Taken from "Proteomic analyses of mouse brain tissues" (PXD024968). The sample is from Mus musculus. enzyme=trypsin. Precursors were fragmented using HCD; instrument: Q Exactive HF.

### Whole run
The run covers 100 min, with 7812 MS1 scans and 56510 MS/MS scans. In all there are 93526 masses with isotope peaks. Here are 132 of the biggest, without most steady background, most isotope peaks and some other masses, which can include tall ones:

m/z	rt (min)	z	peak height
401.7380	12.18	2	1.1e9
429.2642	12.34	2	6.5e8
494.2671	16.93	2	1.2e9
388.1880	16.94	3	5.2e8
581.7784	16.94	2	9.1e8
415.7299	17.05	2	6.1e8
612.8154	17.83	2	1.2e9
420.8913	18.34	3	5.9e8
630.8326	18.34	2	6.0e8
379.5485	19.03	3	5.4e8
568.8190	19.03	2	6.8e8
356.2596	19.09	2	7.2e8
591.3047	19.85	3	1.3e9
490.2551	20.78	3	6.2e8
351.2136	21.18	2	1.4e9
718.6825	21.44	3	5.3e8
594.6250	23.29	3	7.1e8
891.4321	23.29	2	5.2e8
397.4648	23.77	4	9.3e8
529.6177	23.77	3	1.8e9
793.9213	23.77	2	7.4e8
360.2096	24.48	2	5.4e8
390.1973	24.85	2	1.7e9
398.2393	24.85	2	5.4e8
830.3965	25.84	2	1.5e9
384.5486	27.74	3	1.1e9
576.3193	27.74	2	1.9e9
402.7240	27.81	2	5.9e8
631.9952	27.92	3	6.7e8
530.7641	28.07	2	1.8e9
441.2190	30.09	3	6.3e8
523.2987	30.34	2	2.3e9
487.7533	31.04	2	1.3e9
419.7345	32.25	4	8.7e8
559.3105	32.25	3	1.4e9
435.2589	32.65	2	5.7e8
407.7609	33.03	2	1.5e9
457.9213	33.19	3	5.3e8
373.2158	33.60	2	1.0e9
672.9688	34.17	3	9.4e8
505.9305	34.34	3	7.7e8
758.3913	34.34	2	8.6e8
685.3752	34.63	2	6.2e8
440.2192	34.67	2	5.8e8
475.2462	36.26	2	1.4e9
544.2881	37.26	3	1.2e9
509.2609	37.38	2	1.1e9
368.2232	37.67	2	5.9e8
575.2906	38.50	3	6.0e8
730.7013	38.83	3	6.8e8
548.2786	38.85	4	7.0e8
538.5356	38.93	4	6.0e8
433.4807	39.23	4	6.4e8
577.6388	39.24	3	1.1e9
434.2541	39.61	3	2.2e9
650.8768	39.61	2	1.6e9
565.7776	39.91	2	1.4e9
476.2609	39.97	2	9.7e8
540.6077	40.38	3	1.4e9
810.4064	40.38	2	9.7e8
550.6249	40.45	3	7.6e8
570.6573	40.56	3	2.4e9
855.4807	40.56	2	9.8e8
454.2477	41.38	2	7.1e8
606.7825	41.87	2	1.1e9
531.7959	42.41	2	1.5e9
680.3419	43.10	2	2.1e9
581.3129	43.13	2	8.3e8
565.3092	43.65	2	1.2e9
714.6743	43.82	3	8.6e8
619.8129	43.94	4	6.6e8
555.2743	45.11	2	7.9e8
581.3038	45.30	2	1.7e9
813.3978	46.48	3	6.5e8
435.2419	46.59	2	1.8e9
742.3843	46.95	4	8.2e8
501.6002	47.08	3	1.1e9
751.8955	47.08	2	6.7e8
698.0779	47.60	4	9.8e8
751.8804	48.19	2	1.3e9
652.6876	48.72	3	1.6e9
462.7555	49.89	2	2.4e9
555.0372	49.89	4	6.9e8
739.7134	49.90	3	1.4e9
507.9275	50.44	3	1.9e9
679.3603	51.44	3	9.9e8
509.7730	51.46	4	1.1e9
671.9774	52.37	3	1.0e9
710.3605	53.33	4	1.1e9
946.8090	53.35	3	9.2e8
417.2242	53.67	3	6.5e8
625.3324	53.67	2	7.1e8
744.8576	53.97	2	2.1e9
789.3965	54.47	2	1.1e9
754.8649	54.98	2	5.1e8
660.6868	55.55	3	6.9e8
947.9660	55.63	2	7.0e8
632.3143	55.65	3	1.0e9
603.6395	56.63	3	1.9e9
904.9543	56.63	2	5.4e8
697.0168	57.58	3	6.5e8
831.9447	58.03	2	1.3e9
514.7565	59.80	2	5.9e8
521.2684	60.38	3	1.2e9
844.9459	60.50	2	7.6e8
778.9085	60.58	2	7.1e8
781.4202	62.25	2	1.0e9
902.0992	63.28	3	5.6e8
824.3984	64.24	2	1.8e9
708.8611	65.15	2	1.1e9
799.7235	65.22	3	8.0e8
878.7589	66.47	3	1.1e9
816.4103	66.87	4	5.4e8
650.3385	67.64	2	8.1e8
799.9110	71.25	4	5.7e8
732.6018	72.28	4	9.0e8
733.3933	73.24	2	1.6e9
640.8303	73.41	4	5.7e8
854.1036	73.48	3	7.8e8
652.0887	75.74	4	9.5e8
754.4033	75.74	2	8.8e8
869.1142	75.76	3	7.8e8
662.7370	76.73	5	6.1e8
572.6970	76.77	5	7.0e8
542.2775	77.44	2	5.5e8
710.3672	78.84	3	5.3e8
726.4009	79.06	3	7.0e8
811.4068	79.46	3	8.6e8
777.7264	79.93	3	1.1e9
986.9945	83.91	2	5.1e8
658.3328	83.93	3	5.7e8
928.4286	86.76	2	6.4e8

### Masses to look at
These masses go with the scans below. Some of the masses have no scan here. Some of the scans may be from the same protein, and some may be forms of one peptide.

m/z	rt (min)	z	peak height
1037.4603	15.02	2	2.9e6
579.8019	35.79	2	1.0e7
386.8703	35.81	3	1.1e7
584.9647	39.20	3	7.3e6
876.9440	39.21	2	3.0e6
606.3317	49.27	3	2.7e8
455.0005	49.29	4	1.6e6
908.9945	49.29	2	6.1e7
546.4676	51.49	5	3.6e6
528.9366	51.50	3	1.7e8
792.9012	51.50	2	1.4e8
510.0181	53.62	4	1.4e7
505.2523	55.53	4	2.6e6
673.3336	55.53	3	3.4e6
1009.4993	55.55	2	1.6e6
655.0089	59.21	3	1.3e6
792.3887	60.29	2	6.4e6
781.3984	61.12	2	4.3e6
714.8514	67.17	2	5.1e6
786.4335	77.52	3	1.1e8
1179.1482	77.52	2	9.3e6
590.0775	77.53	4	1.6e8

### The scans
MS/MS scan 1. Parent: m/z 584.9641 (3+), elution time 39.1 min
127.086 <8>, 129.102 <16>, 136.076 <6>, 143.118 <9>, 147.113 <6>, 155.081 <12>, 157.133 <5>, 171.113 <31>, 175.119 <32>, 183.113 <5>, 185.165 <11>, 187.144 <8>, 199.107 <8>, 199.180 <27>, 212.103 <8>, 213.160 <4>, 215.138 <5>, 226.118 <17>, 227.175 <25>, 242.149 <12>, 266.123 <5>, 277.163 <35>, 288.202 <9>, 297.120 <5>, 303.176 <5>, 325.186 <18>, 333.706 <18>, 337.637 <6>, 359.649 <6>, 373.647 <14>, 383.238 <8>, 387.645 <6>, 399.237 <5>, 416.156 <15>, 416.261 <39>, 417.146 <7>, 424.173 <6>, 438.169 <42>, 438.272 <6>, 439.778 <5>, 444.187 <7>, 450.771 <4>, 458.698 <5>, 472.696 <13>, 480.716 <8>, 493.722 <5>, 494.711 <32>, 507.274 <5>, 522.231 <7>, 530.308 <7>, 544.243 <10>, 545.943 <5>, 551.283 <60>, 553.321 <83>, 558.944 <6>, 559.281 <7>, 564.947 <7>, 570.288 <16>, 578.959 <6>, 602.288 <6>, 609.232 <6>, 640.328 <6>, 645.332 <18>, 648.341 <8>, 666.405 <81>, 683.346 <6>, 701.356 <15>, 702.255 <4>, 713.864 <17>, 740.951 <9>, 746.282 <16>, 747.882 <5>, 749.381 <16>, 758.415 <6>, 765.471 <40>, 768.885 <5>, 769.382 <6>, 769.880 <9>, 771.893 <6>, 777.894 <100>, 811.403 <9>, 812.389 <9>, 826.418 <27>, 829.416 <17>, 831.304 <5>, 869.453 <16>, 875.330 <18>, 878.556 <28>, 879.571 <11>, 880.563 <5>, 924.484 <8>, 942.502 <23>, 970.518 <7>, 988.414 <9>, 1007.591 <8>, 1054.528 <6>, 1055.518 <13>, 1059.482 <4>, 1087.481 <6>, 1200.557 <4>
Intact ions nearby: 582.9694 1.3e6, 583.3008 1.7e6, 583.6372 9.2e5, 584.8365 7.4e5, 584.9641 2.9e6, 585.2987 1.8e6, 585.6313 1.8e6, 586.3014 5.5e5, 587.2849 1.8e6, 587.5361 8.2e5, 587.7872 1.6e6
Rank 1: TPGAMEHELVLHQLR with a sodium ion in place of a proton (+21.982 Da); the site is not settled, 90%
From: Myosin-4 (Myh4, Q5SX39) (or a close relative)
Assignments:
internal PG-CO	127.086
internal PG	155.081
a2+	171.113
y1+	175.119
internal LV-CO	185.165
b2+	199.107
internal LV	213.160
internal PGA	226.118
internal QL	242.149
internal HQ	266.123
y4++	277.163
y2+	288.202
y5++	333.706
b7++	373.647
y6++	383.238
y3-NH3+	399.237
y3+	416.261
b8++	438.169
y7++	439.778
b9++	494.711
b10++	544.243
y14+++	551.283
y4+	553.321
parent-H2O+++	578.959
b6+	609.232
y10++	648.341
y5+	666.405
y11++	713.864
b7+	746.282
y12++	749.381
y6+	765.471
y13-H2O++	768.885
y13-NH3++	769.382
y13-NH3++ iso1	769.880
y13++	777.894
y14++	826.418
b8+	875.330
y7+	878.556
b9+	988.414
y8+	1007.591
a10+	1059.482
b10+	1087.481
b11+	1200.557

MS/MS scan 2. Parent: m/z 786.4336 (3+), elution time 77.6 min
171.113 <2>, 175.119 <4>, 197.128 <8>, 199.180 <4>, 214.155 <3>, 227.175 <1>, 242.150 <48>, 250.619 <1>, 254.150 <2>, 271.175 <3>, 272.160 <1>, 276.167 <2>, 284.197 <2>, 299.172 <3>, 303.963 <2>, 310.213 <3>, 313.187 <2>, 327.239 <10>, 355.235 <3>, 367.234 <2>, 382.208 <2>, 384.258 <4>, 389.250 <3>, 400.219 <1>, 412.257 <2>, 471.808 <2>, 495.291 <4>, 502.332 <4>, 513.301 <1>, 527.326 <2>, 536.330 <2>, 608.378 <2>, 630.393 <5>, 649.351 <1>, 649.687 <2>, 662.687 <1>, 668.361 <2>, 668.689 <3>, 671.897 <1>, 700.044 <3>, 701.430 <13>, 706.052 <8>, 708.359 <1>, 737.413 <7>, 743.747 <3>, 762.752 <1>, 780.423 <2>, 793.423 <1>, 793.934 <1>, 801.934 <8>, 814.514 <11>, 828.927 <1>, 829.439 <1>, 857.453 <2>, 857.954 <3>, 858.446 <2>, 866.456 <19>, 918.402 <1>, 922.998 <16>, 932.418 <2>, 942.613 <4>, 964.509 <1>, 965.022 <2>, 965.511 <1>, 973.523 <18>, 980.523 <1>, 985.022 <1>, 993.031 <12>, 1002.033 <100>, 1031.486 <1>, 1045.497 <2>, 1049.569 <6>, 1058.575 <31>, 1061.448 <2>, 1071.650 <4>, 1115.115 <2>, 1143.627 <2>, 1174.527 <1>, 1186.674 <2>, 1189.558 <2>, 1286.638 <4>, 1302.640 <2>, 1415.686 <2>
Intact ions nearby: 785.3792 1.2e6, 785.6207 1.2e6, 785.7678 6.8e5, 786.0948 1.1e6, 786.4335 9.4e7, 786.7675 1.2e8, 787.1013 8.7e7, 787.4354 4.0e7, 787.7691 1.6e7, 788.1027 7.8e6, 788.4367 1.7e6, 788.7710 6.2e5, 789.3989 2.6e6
Rank 1: AGLLGTLEEMRDEKLAQLITR, 99%
From: Myosin-4 (Myh4, Q5SX39)
Assignments:
internal GL	171.113
y1+	175.119
internal LL-CO	199.180
a3+	214.155
internal LL	227.175
b3+	242.150
internal LGT-H2O	254.150
internal LGT	272.160
y2+	276.167
internal GLL	284.197
internal LAQ	313.187
a4+	327.239
b4+	355.235
a5+	384.258
y3+	389.250
b5+	412.257
y8++	471.808
b6-H2O+	495.291
y4+	502.332
b6+	513.301
y9-H2O++	527.326
y9++	536.330
b7-H2O+	608.378
y5+	630.393
y11++	671.897
y6+	701.430
y18+++	706.052
y12++	737.413
y19+++	743.747
y20+++	762.752
parent-H2O+++	780.423
y13-NH3++	793.423
y13++	801.934
y7+	814.514
b15++	828.927
y14-H2O++	857.453
y14-H2O++ iso1	857.954
y14++	866.456
y15++	922.998
y8+	942.613
y16-H2O++	964.509
y16++	973.523
b18++	985.022
y17-H2O++	993.031
y17++	1002.033
y18-H2O++	1049.569
y18++	1058.575
y9+	1071.650
y19++	1115.115
y20++	1143.627
y10+	1186.674
b12+	1286.638
b13+	1415.686

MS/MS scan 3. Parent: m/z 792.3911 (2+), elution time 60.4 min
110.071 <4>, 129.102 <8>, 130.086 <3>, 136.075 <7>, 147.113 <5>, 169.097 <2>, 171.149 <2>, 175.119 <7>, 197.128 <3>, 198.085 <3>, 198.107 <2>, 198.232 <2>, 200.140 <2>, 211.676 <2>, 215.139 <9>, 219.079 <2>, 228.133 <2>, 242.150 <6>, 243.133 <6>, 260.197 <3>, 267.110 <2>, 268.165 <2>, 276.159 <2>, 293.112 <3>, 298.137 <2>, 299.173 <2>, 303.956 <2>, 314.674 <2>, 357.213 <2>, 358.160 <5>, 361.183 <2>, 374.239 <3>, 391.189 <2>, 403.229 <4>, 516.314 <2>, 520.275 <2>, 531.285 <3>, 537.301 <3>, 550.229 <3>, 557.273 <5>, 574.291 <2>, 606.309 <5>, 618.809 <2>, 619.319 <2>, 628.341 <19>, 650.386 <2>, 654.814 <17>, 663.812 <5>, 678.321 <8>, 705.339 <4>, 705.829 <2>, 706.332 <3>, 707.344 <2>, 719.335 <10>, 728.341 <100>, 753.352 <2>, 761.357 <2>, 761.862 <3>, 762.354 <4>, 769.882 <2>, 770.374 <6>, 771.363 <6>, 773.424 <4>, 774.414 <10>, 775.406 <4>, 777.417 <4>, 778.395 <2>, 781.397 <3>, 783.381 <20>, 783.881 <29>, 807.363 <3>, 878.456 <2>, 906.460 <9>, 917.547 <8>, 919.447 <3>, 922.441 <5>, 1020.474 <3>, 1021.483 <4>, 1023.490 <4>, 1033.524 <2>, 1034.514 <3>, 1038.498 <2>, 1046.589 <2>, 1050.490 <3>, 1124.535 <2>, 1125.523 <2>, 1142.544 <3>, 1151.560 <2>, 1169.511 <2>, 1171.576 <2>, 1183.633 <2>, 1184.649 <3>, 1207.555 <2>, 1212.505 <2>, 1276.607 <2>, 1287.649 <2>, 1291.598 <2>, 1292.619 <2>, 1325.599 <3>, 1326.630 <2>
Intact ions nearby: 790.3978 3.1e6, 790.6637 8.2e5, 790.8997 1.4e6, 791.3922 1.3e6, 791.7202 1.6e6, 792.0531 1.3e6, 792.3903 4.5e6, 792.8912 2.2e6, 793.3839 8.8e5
Rank 1: AGLLGTLEEMRDEK with a sodium ion in place of a proton (+21.982 Da) (unlocalised), 35% or other, 65%
From: Myosin-4 (Myh4, Q5SX39), if the peptide is right
Assignments:
y1-H2O+	129.102
y1-NH3+	130.086
y1+	147.113
b3+	242.150
y2+	276.159
y3+	391.189
b12++	654.814
y5+	678.321
b13++	719.335
b8+	777.417
parent-H2O++	783.381
parent-NH3++	783.881
y6+	807.363
a9+	878.456
b9+	906.460
y10-NH3+	1212.505
b12-NH3+	1291.598
y11-NH3+	1325.599

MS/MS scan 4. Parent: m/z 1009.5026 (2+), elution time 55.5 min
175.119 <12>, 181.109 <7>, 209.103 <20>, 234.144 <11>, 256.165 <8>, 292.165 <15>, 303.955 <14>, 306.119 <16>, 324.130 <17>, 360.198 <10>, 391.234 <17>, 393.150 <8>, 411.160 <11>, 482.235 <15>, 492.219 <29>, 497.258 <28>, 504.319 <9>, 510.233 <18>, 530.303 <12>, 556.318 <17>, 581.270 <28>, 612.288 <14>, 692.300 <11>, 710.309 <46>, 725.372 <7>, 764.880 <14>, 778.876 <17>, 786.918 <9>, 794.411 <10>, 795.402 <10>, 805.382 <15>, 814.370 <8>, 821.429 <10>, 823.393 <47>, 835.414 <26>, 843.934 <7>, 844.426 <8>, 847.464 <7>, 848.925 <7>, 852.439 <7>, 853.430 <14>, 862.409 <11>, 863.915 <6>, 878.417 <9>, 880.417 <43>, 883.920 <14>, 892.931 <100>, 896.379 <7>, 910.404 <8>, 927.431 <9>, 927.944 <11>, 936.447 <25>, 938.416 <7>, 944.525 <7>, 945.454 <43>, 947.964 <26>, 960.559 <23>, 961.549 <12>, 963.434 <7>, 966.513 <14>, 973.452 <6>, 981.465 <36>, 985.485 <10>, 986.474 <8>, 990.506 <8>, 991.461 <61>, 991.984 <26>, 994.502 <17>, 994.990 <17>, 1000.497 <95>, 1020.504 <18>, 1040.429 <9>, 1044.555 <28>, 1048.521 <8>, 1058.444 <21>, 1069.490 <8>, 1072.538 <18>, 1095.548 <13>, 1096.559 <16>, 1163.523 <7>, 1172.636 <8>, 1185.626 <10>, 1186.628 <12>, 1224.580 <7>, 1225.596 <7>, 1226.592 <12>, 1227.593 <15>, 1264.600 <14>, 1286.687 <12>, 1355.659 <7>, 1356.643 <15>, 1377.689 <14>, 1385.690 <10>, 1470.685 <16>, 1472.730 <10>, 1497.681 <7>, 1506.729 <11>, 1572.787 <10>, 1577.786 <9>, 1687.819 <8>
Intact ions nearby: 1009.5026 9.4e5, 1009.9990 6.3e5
Rank 1: YKVLNASAIPEGQFIDSK plus a potassium ion in place of a proton (+37.956 Da), site not determined, 90%
From: Myosin-4 (Myh4, Q5SX39) (or a close relative)
Assignments:
y2+	234.144
b2+	292.165
b3+	391.234
b4+	504.319
y13-NH3++	692.300
b14++	778.876
y7+	794.411
y15-H2O++	805.382
b15++	835.414
b8+	847.464
y16++	863.915
b16-H2O++	883.920
b16++	892.931
b17-H2O++	927.431
b17-NH3++	927.944
b17++	936.447
b9+	960.559
parent-H2O++	1000.497
y9-H2O+	1040.429
y9+	1058.444
b11+	1224.580
b12-NH3+	1264.600
y14-NH3+	1497.681

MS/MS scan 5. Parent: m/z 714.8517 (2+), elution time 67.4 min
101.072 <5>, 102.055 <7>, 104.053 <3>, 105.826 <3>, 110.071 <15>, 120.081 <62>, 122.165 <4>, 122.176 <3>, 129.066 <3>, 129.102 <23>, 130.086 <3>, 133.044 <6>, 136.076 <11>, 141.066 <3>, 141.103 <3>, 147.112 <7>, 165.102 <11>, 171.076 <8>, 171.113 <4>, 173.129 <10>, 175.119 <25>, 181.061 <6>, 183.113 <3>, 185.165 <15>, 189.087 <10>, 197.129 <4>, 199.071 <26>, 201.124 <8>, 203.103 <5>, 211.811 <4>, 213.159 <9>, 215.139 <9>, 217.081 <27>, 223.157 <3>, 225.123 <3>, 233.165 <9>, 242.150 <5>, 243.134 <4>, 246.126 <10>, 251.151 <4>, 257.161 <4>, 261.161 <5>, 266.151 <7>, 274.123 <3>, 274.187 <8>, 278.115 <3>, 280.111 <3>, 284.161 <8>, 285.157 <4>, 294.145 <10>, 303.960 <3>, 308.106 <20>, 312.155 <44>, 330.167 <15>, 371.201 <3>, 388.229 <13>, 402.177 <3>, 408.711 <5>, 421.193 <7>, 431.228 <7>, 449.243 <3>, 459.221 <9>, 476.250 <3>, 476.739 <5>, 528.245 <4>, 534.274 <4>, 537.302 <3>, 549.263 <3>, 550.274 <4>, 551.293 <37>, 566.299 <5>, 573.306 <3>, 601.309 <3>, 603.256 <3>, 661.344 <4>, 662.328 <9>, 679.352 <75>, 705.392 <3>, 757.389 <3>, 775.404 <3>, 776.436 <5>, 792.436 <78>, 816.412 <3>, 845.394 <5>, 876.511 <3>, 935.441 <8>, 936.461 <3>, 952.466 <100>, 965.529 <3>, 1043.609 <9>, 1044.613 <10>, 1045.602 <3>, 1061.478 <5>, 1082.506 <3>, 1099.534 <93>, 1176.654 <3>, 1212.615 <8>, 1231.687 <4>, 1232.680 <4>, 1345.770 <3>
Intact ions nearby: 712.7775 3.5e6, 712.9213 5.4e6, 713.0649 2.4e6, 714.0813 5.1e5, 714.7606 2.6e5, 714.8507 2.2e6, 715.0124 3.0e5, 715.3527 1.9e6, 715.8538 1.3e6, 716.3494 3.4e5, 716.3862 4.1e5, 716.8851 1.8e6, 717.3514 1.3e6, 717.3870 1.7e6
Rank 1: ESIFC(cam)IQYNVR, 99%
From: Myosin-4 (Myh4, Q5SX39) (or a close relative)
Assignments:
imm. Q	101.072
a1+	102.055
imm. F	120.081
imm. C(cam)	133.044
imm. Y	136.076
internal SI-CO	173.129
y1+	175.119
internal SI-H2O	183.113
a2+	189.087
b2-H2O+	199.071
internal SI	201.124
b2+	217.081
internal IF-CO	233.165
internal IQ	242.150
internal C(cam)I-CO	246.126
y2-NH3+	257.161
internal IF	261.161
internal C(cam)I	274.123
y2+	274.187
internal YN	278.115
internal FC(cam)-CO	280.111
internal FC(cam)	308.106
b3-H2O+	312.155
b3+	330.167
y3-NH3+	371.201
y3+	388.229
internal IFC(cam)	421.193
b4-H2O+	459.221
y7++	476.739
y4-NH3+	534.274
y8++	550.274
y4+	551.293
y5-NH3+	662.328
y5+	679.352
y6-NH3+	775.404
y6+	792.436
y7-NH3+	935.441
y7+	952.466
y8-NH3+	1082.506
y8+	1099.534
y9+	1212.615

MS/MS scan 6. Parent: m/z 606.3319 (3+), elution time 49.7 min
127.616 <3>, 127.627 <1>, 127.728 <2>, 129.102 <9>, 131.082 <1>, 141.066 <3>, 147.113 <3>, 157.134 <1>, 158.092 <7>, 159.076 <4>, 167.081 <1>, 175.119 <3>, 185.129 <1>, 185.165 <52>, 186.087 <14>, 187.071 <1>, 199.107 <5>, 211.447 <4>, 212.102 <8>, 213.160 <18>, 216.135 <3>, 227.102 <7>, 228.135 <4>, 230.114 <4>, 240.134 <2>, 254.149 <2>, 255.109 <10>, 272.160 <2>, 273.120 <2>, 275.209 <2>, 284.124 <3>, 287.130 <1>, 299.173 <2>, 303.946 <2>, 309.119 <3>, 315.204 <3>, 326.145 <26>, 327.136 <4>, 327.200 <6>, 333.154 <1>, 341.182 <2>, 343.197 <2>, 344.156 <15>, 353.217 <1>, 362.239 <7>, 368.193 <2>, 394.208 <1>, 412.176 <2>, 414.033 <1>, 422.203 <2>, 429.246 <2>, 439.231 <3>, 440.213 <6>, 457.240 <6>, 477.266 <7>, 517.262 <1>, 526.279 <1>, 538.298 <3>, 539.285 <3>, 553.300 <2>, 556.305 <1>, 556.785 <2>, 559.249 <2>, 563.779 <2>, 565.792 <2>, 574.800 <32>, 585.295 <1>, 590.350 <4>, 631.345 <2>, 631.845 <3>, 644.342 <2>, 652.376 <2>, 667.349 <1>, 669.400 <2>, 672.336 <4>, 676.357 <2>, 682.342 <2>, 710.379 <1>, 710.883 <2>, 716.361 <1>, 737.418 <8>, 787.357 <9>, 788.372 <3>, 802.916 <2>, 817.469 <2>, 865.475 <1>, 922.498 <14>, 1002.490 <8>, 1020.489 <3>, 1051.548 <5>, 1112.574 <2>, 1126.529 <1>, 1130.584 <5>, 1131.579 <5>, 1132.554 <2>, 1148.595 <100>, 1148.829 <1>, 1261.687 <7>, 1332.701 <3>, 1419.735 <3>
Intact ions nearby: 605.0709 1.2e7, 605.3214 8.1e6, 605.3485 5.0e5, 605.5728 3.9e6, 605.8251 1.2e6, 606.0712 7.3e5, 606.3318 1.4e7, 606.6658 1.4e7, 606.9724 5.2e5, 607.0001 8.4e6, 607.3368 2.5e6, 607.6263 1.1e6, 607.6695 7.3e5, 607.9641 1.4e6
Rank 1: VLNASAIPEGQFIDSKK, 99%
From: Myosin-4 (Myh4, Q5SX39) (or a close relative)
Assignments:
y1-H2O+	129.102
internal AS-CO	131.082
internal AS-H2O	141.066
y1+	147.113
internal AI-CO	157.134
internal NA-CO	158.092
internal AS	159.076
internal AI	185.129
a2+	185.165
internal NA	186.087
internal EG	187.071
internal PE-CO	199.107
internal ASA-H2O	212.102
b2+	213.160
internal SK	216.135
internal PE	227.102
internal LN	228.135
internal ASA	230.114
internal SAI-H2O	254.149
internal NAS-H2O	255.109
internal SAI	272.160
internal NAS	273.120
y2+	275.209
internal PEG	284.124
internal LNA	299.173
b3+	327.200
internal GQF	333.154
internal ASAI	343.197
internal NASA	344.156
y3+	362.239
y4+	477.266
y9-H2O++	517.262
y9++	526.279
b6-H2O+	538.298
b6-NH3+	539.285
b6+	556.305
internal PEGQF	559.249
y10-H2O++	565.792
y10++	574.800
y5+	590.350
y11++	631.345
y11++ iso1	631.845
b7-NH3+	652.376
b7+	669.400
internal PEGQFI	672.336
y13++	710.379
y13++ iso1	710.883
y6+	737.418
y15++	802.916
y7+	865.475
y8+	922.498
y9+	1051.548
y10-H2O+	1130.584
y10-NH3+	1131.579
y10+	1148.595
y11+	1261.687
y12+	1332.701
y13+	1419.735

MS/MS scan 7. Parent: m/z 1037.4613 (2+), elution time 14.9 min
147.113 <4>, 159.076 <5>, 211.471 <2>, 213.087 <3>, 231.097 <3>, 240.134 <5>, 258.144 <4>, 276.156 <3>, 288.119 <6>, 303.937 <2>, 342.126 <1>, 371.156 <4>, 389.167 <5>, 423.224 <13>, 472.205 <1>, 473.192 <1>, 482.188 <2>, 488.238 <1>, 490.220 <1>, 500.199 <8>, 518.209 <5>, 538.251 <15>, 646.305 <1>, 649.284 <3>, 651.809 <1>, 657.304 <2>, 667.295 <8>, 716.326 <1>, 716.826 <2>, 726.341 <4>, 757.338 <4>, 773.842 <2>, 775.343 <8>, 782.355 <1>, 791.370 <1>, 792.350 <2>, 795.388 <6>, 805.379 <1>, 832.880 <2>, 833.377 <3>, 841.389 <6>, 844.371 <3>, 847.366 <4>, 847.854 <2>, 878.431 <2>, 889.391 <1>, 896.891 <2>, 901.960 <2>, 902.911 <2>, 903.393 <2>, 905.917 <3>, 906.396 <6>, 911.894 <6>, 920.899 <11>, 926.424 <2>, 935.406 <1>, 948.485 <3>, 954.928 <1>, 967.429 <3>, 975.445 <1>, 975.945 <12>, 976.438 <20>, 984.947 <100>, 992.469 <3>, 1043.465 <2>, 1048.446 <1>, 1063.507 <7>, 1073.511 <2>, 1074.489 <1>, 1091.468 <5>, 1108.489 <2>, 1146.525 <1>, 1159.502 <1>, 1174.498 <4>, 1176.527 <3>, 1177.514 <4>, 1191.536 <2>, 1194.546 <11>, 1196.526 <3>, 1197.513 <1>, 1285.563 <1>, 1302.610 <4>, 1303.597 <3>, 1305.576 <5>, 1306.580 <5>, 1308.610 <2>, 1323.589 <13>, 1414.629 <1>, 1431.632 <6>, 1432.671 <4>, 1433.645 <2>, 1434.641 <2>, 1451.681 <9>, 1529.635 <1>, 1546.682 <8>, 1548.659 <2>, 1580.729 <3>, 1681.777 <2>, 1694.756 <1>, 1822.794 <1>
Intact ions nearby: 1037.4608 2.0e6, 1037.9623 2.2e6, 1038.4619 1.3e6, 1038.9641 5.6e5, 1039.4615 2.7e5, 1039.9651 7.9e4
Rank 1: SAETEKEMANM(cam)KEDFEK, 55% or SAETEKEM(cam)ANMKEDFEK, 10% or other, 35%
The site of the modification is ambiguous.
From: Myosin-4 (Myh4, Q5SX39), if the peptide is right
Assignments, assuming the first:
y1+	147.113
b2+	159.076
internal ET-H2O	213.087
internal ET	231.097
y2-H2O+	258.144
y2+	276.156
b3+	288.119
b4-H2O+	371.156
b4+	389.167
y3+	423.224
internal ETEK	488.238
b5-H2O+	500.199
b5+	518.209
y4+	538.251
b6+	646.305
y5-H2O+	649.284
y5+	667.295
b7-H2O+	757.338
b7+	775.343
y6+	795.388
b10+	1091.468

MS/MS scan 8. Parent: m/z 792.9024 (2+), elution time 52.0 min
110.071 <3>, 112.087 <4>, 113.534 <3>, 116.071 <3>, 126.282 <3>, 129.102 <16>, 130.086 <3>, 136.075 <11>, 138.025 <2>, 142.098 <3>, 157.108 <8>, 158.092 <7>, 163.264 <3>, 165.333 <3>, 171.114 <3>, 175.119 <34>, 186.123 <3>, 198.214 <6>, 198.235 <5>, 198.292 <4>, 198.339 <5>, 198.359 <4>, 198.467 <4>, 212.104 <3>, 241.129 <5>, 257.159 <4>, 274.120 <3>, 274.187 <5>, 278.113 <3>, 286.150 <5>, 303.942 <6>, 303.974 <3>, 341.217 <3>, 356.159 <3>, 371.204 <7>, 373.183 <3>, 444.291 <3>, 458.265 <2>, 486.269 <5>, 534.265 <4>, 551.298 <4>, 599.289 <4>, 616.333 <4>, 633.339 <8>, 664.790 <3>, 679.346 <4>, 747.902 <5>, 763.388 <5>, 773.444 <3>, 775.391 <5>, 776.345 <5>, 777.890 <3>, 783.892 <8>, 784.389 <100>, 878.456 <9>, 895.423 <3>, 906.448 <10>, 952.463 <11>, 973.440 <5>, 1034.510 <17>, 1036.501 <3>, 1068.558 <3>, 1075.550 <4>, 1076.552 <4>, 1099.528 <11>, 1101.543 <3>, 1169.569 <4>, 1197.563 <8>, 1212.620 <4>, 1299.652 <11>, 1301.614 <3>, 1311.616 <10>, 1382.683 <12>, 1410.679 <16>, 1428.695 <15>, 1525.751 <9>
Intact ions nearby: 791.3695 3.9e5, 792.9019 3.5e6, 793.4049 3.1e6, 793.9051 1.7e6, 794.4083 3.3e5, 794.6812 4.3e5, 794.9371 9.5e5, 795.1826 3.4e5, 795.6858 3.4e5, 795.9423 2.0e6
Relative to scan 5, the neutral mass is about 156.10 Da heavier. Shared peaks include scan 5's y1+, y2+, y4+, y5+, y7+, y8+ and y9+. Moved by the same mass: scan 5's b2+ to 373.183 (b3+ here), b3+ to 486.269 (b4+ here).
Rank 1: RESIFC(cam)IQYNVR, 99%
From: Myosin-4 (Myh4, Q5SX39) (or a close relative)
Assignments:
imm. R-NH3	112.087
imm. Y	136.075
y1-H2O+	157.108
y1-NH3+	158.092
y1+	175.119
y2-NH3+	257.159
internal C(cam)I	274.120
y2+	274.187
internal YN	278.113
b2+	286.150
b3-NH3+	356.159
y3-NH3+	371.204
b3+	373.183
b4+	486.269
y4-NH3+	534.265
y4+	551.298
b9++	599.289
b5+	633.339
y5+	679.346
b6-NH3+	776.345
parent-H2O++	783.892
parent-NH3++	784.389
a7+	878.456
b7+	906.448
y7+	952.463
b8+	1034.510
y8+	1099.528
a9+	1169.569
b9+	1197.563
y9+	1212.620
y10+	1299.652
b10+	1311.616
a11+	1382.683
b11+	1410.679
y11+	1428.695

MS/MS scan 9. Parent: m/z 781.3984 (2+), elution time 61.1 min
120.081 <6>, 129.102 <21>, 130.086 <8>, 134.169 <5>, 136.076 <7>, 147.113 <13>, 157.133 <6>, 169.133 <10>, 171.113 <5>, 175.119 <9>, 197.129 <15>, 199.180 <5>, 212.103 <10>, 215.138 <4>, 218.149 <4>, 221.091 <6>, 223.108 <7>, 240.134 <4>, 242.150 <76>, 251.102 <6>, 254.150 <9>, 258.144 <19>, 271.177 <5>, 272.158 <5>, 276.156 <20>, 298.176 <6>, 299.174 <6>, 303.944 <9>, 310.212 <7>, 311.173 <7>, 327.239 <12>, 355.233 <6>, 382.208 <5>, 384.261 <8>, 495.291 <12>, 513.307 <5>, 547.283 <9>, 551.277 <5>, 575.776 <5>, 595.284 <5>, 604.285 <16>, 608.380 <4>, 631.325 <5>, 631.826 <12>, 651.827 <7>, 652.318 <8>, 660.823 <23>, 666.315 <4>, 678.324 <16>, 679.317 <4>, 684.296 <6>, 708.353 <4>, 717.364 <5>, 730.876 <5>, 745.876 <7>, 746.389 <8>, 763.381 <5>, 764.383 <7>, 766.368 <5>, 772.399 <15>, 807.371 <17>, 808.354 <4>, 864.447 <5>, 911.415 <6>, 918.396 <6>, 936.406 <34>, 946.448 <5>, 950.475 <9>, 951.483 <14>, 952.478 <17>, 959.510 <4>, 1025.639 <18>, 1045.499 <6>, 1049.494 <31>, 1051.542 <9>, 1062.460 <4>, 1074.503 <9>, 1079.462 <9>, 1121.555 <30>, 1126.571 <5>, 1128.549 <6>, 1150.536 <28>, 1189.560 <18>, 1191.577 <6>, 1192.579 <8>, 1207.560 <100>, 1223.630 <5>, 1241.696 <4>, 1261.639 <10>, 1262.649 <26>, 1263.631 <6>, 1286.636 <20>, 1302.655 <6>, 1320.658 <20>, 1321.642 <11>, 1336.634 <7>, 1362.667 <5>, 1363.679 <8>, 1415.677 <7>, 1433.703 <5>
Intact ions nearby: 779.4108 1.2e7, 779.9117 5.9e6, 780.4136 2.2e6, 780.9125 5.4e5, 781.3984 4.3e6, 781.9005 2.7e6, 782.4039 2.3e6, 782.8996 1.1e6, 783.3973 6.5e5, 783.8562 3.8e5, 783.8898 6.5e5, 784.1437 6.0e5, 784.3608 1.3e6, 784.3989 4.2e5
Relative to scan 2, the neutral mass is about 795.50 Da lighter. The peaks in common include scan 2's b3+, b4+, b6+, b12+ and b13+. Shifted by that mass, divided by the ion's charge: scan 2's y8+ to 147.113 (y1+ here), y9+ to 276.156 (y2+ here), y16++ to 575.776 (y9++ here), y17++ to 604.285 (y10++ here), y18++ to 660.823 (y11++ here).
Rank 1: AGLLGTLEEMRDEK, 99%
From: Myosin-4 (Myh4, Q5SX39)
Assignments:
y1-H2O+	129.102
y1-NH3+	130.086
y1+	147.113
internal GL	171.113
internal TL-H2O	197.129
internal TL	215.138
b3+	242.150
internal LGT-H2O	254.150
y2-H2O+	258.144
internal LGT	272.158
y2+	276.156
a4+	327.239
b4+	355.233
b6-H2O+	495.291
b6+	513.307
y4+	547.283
y9++	575.776
y10-H2O++	595.284
y10++	604.285
b7-H2O+	608.380
y11-H2O++	651.827
y11-NH3++	652.318
y11++	660.823
y5+	678.324
b13++	708.353
y12++	717.364
y13++	745.876
parent-H2O++	772.399
y6+	807.371
y7-H2O+	918.396
y7+	936.406
y8+	1049.494
y9+	1150.536
y10-H2O+	1189.560
y10+	1207.560
b12+	1286.636
y11-H2O+	1302.655
y11+	1320.658
b13+	1415.677

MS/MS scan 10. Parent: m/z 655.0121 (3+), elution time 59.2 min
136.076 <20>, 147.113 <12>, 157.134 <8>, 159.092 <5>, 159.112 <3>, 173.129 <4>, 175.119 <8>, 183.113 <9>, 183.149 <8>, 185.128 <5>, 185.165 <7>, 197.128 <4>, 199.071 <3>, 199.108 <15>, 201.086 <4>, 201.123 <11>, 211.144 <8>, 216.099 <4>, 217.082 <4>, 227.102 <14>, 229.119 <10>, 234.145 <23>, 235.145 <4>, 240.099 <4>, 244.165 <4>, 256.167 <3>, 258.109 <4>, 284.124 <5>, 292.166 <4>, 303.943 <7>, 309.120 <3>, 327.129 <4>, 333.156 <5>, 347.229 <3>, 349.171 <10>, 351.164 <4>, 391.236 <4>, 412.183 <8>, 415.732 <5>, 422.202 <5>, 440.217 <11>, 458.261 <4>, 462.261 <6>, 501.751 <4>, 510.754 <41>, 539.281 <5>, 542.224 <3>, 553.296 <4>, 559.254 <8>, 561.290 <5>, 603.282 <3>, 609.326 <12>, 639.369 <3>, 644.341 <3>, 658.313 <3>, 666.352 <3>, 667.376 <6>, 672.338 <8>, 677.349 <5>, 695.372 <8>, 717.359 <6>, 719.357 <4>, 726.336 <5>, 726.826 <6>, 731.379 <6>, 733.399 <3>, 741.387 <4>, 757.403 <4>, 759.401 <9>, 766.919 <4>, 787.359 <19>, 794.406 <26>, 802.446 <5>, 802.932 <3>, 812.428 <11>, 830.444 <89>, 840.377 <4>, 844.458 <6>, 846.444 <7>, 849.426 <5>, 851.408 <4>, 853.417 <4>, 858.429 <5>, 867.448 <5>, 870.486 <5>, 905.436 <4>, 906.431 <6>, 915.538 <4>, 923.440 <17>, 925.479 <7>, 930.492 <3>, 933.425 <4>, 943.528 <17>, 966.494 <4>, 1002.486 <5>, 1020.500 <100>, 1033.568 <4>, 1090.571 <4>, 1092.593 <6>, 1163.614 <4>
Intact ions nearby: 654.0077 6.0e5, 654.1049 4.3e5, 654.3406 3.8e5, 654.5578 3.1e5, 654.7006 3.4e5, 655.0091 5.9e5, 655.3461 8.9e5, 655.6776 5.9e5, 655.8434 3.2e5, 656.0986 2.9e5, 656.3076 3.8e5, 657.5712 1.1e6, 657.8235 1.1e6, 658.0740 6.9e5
Against scan 4, the neutral mass is about 54.98 Da lighter. The peaks in common include that scan's b2+, b3+, y2+ and y7+.
Rank 1: YKVLN(-nh3)ASAIPEGQFIDSK, 70% or other, 30%
From: Myosin-4 (Myh4, Q5SX39) (or a close relative), if the peptide is right
Assignments:
imm. Y	136.076
y1+	147.113
internal AI-CO	157.134
internal IP-CO	183.149
internal AI	185.128
internal PE-CO	199.108
internal ID-CO	201.123
internal IP	211.144
internal PE	227.102
internal ID	229.119
y2+	234.145
internal PEG	284.124
b2+	292.166
internal N(-nh3)ASA	327.129
internal GQF	333.156
y3+	349.171
b3+	391.236
internal PEGQ	412.183
y4+	462.261
y9-H2O++	501.751
y9++	510.754
internal PEGQF	559.254
y5+	609.326
internal PEGQFI	672.338
b7-H2O+	741.387
b7+	759.401
y7+	794.406
a8+	802.446
b8-H2O+	812.428
b8+	830.444
y8-H2O+	905.436
y8-NH3+	906.431
y8+	923.440
b9+	943.528
y9-H2O+	1002.486
y9+	1020.500

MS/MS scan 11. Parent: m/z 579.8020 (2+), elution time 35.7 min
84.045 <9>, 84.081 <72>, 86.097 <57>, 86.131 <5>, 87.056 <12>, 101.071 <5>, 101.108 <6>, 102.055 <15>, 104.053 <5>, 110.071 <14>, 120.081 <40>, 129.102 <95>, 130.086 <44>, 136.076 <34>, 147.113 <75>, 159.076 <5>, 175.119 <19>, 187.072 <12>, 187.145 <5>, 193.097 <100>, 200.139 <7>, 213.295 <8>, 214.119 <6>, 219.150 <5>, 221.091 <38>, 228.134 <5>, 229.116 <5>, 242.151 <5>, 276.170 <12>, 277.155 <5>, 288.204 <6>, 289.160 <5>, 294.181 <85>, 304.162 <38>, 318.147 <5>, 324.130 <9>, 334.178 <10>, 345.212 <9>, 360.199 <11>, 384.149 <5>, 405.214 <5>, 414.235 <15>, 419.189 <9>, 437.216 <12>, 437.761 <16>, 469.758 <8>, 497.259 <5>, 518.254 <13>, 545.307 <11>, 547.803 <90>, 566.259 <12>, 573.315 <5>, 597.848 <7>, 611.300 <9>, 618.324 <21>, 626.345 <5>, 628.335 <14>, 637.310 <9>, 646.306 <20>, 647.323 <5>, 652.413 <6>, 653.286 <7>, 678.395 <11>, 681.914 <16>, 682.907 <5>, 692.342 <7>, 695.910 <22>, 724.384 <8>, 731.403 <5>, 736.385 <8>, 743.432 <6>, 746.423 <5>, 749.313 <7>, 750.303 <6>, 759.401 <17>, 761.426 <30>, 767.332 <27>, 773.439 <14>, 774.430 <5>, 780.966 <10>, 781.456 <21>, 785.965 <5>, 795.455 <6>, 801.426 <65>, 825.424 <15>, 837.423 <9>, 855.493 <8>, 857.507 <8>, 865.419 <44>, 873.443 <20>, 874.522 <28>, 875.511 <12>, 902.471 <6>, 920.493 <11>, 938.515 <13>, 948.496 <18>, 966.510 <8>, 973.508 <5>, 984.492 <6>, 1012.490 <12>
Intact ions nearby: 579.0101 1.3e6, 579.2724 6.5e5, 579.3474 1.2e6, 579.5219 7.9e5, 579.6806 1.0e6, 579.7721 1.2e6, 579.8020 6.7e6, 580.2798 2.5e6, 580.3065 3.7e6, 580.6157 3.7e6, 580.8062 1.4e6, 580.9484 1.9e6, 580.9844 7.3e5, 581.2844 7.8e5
Rank 1: GYLM(ox)RVEFK, 99%
From: Myosin-4 (Myh4, Q5SX39)
Assignments:
imm. E-H2O	84.045
imm. K-NH3	84.081
imm. L/I	86.097
imm. K	101.108
imm. E	102.055
imm. M	104.053
imm. F	120.081
y1-H2O+	129.102
y1-NH3+	130.086
imm. Y	136.076
y1+	147.113
a2+	193.097
b2+	221.091
y2-H2O+	276.170
y2-NH3+	277.155
y2+	294.181
b3+	334.178
y3-H2O+	405.214
y7-CH4SO++	437.761
y7++	469.758
parent-CH4SO++	547.803
b5-CH4SO+	573.315
b5+	637.310
y5+	678.395
b6+	736.385
y6-CH4SO+	761.426
b7-CH4SO+	801.426
y6+	825.424
a7+	837.423
b7+	865.419
y7-H2O+	920.493
y7+	938.515
b8-CH4SO+	948.496
a8+	984.492
b8+	1012.490
Probably mixed in: HGEIESNVNLQVDER [z=3] - y1+ 175.119, y2+ 304.162, b3+ 324.130, y3+ 419.189, b4+ 437.216, y4+ 518.254, b5+ 566.259, b6+ 653.286, y6+ 759.401, b7+ 767.332, y7+ 873.443

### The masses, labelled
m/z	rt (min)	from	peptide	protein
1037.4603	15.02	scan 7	SAETEKEMANM(cam)KEDFEK (uncertain)	Myh4, if the peptide is right
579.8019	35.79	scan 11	GYLM(ox)RVEFK	Myh4
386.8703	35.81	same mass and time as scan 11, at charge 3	GYLM(ox)RVEFK	Myh4
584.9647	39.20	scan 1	TPGAMEHELVLHQLR, carrying a sodium ion in place of a proton (+21.982 Da) at an undetermined site	Myh4 (or a close relative)
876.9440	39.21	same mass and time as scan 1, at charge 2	TPGAMEHELVLHQLR and a sodium ion in place of a proton (+21.982 Da), position not fixed by the fragments	Myh4 (or a close relative)
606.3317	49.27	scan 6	VLNASAIPEGQFIDSKK	Myh4 (or a close relative)
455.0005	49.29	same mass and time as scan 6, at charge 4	VLNASAIPEGQFIDSKK	Myh4 (or a close relative)
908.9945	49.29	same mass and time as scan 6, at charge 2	VLNASAIPEGQFIDSKK	Myh4 (or a close relative)
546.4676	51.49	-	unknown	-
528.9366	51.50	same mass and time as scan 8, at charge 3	RESIFC(cam)IQYNVR	Myh4 (or a close relative)
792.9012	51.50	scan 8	RESIFC(cam)IQYNVR	Myh4 (or a close relative)
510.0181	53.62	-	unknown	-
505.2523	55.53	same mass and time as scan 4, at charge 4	YKVLNASAIPEGQFIDSK + a potassium ion in place of a proton (+37.956 Da) (site open)	Myh4 (or a close relative)
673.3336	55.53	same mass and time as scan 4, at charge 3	YKVLNASAIPEGQFIDSK with a potassium ion in place of a proton (+37.956 Da) (unlocalised)	Myh4 (or a close relative)
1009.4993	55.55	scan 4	YKVLNASAIPEGQFIDSK with a potassium ion in place of a proton (+37.956 Da) (unlocalised)	Myh4 (or a close relative)
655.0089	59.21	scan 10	YKVLN(-nh3)ASAIPEGQFIDSK (uncertain)	Myh4 (or a close relative), if the peptide is right
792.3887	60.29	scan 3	AGLLGTLEEMRDEK with a sodium ion in place of a proton (+21.982 Da) (unlocalised) (only a guess)	Myh4, if the peptide is right
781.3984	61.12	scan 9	AGLLGTLEEMRDEK	Myh4
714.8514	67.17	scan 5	ESIFC(cam)IQYNVR	Myh4 (or a close relative)
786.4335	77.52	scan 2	AGLLGTLEEMRDEKLAQLITR	Myh4
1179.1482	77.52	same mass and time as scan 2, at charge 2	AGLLGTLEEMRDEKLAQLITR	Myh4
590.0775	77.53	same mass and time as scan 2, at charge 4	AGLLGTLEEMRDEKLAQLITR	Myh4

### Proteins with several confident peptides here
- Scans 1, 2, 4, 5, 6, 8, 9 and 11: 8 peptides of Myosin-4 (Myh4, Q5SX39). These scans cover residues 684-698, 726-744, 771-791, 798-806 and 812-823 of its 1939 residues. 5 of the peptides could also come from a close relative. Scans 3, 7 and 10 may belong here too.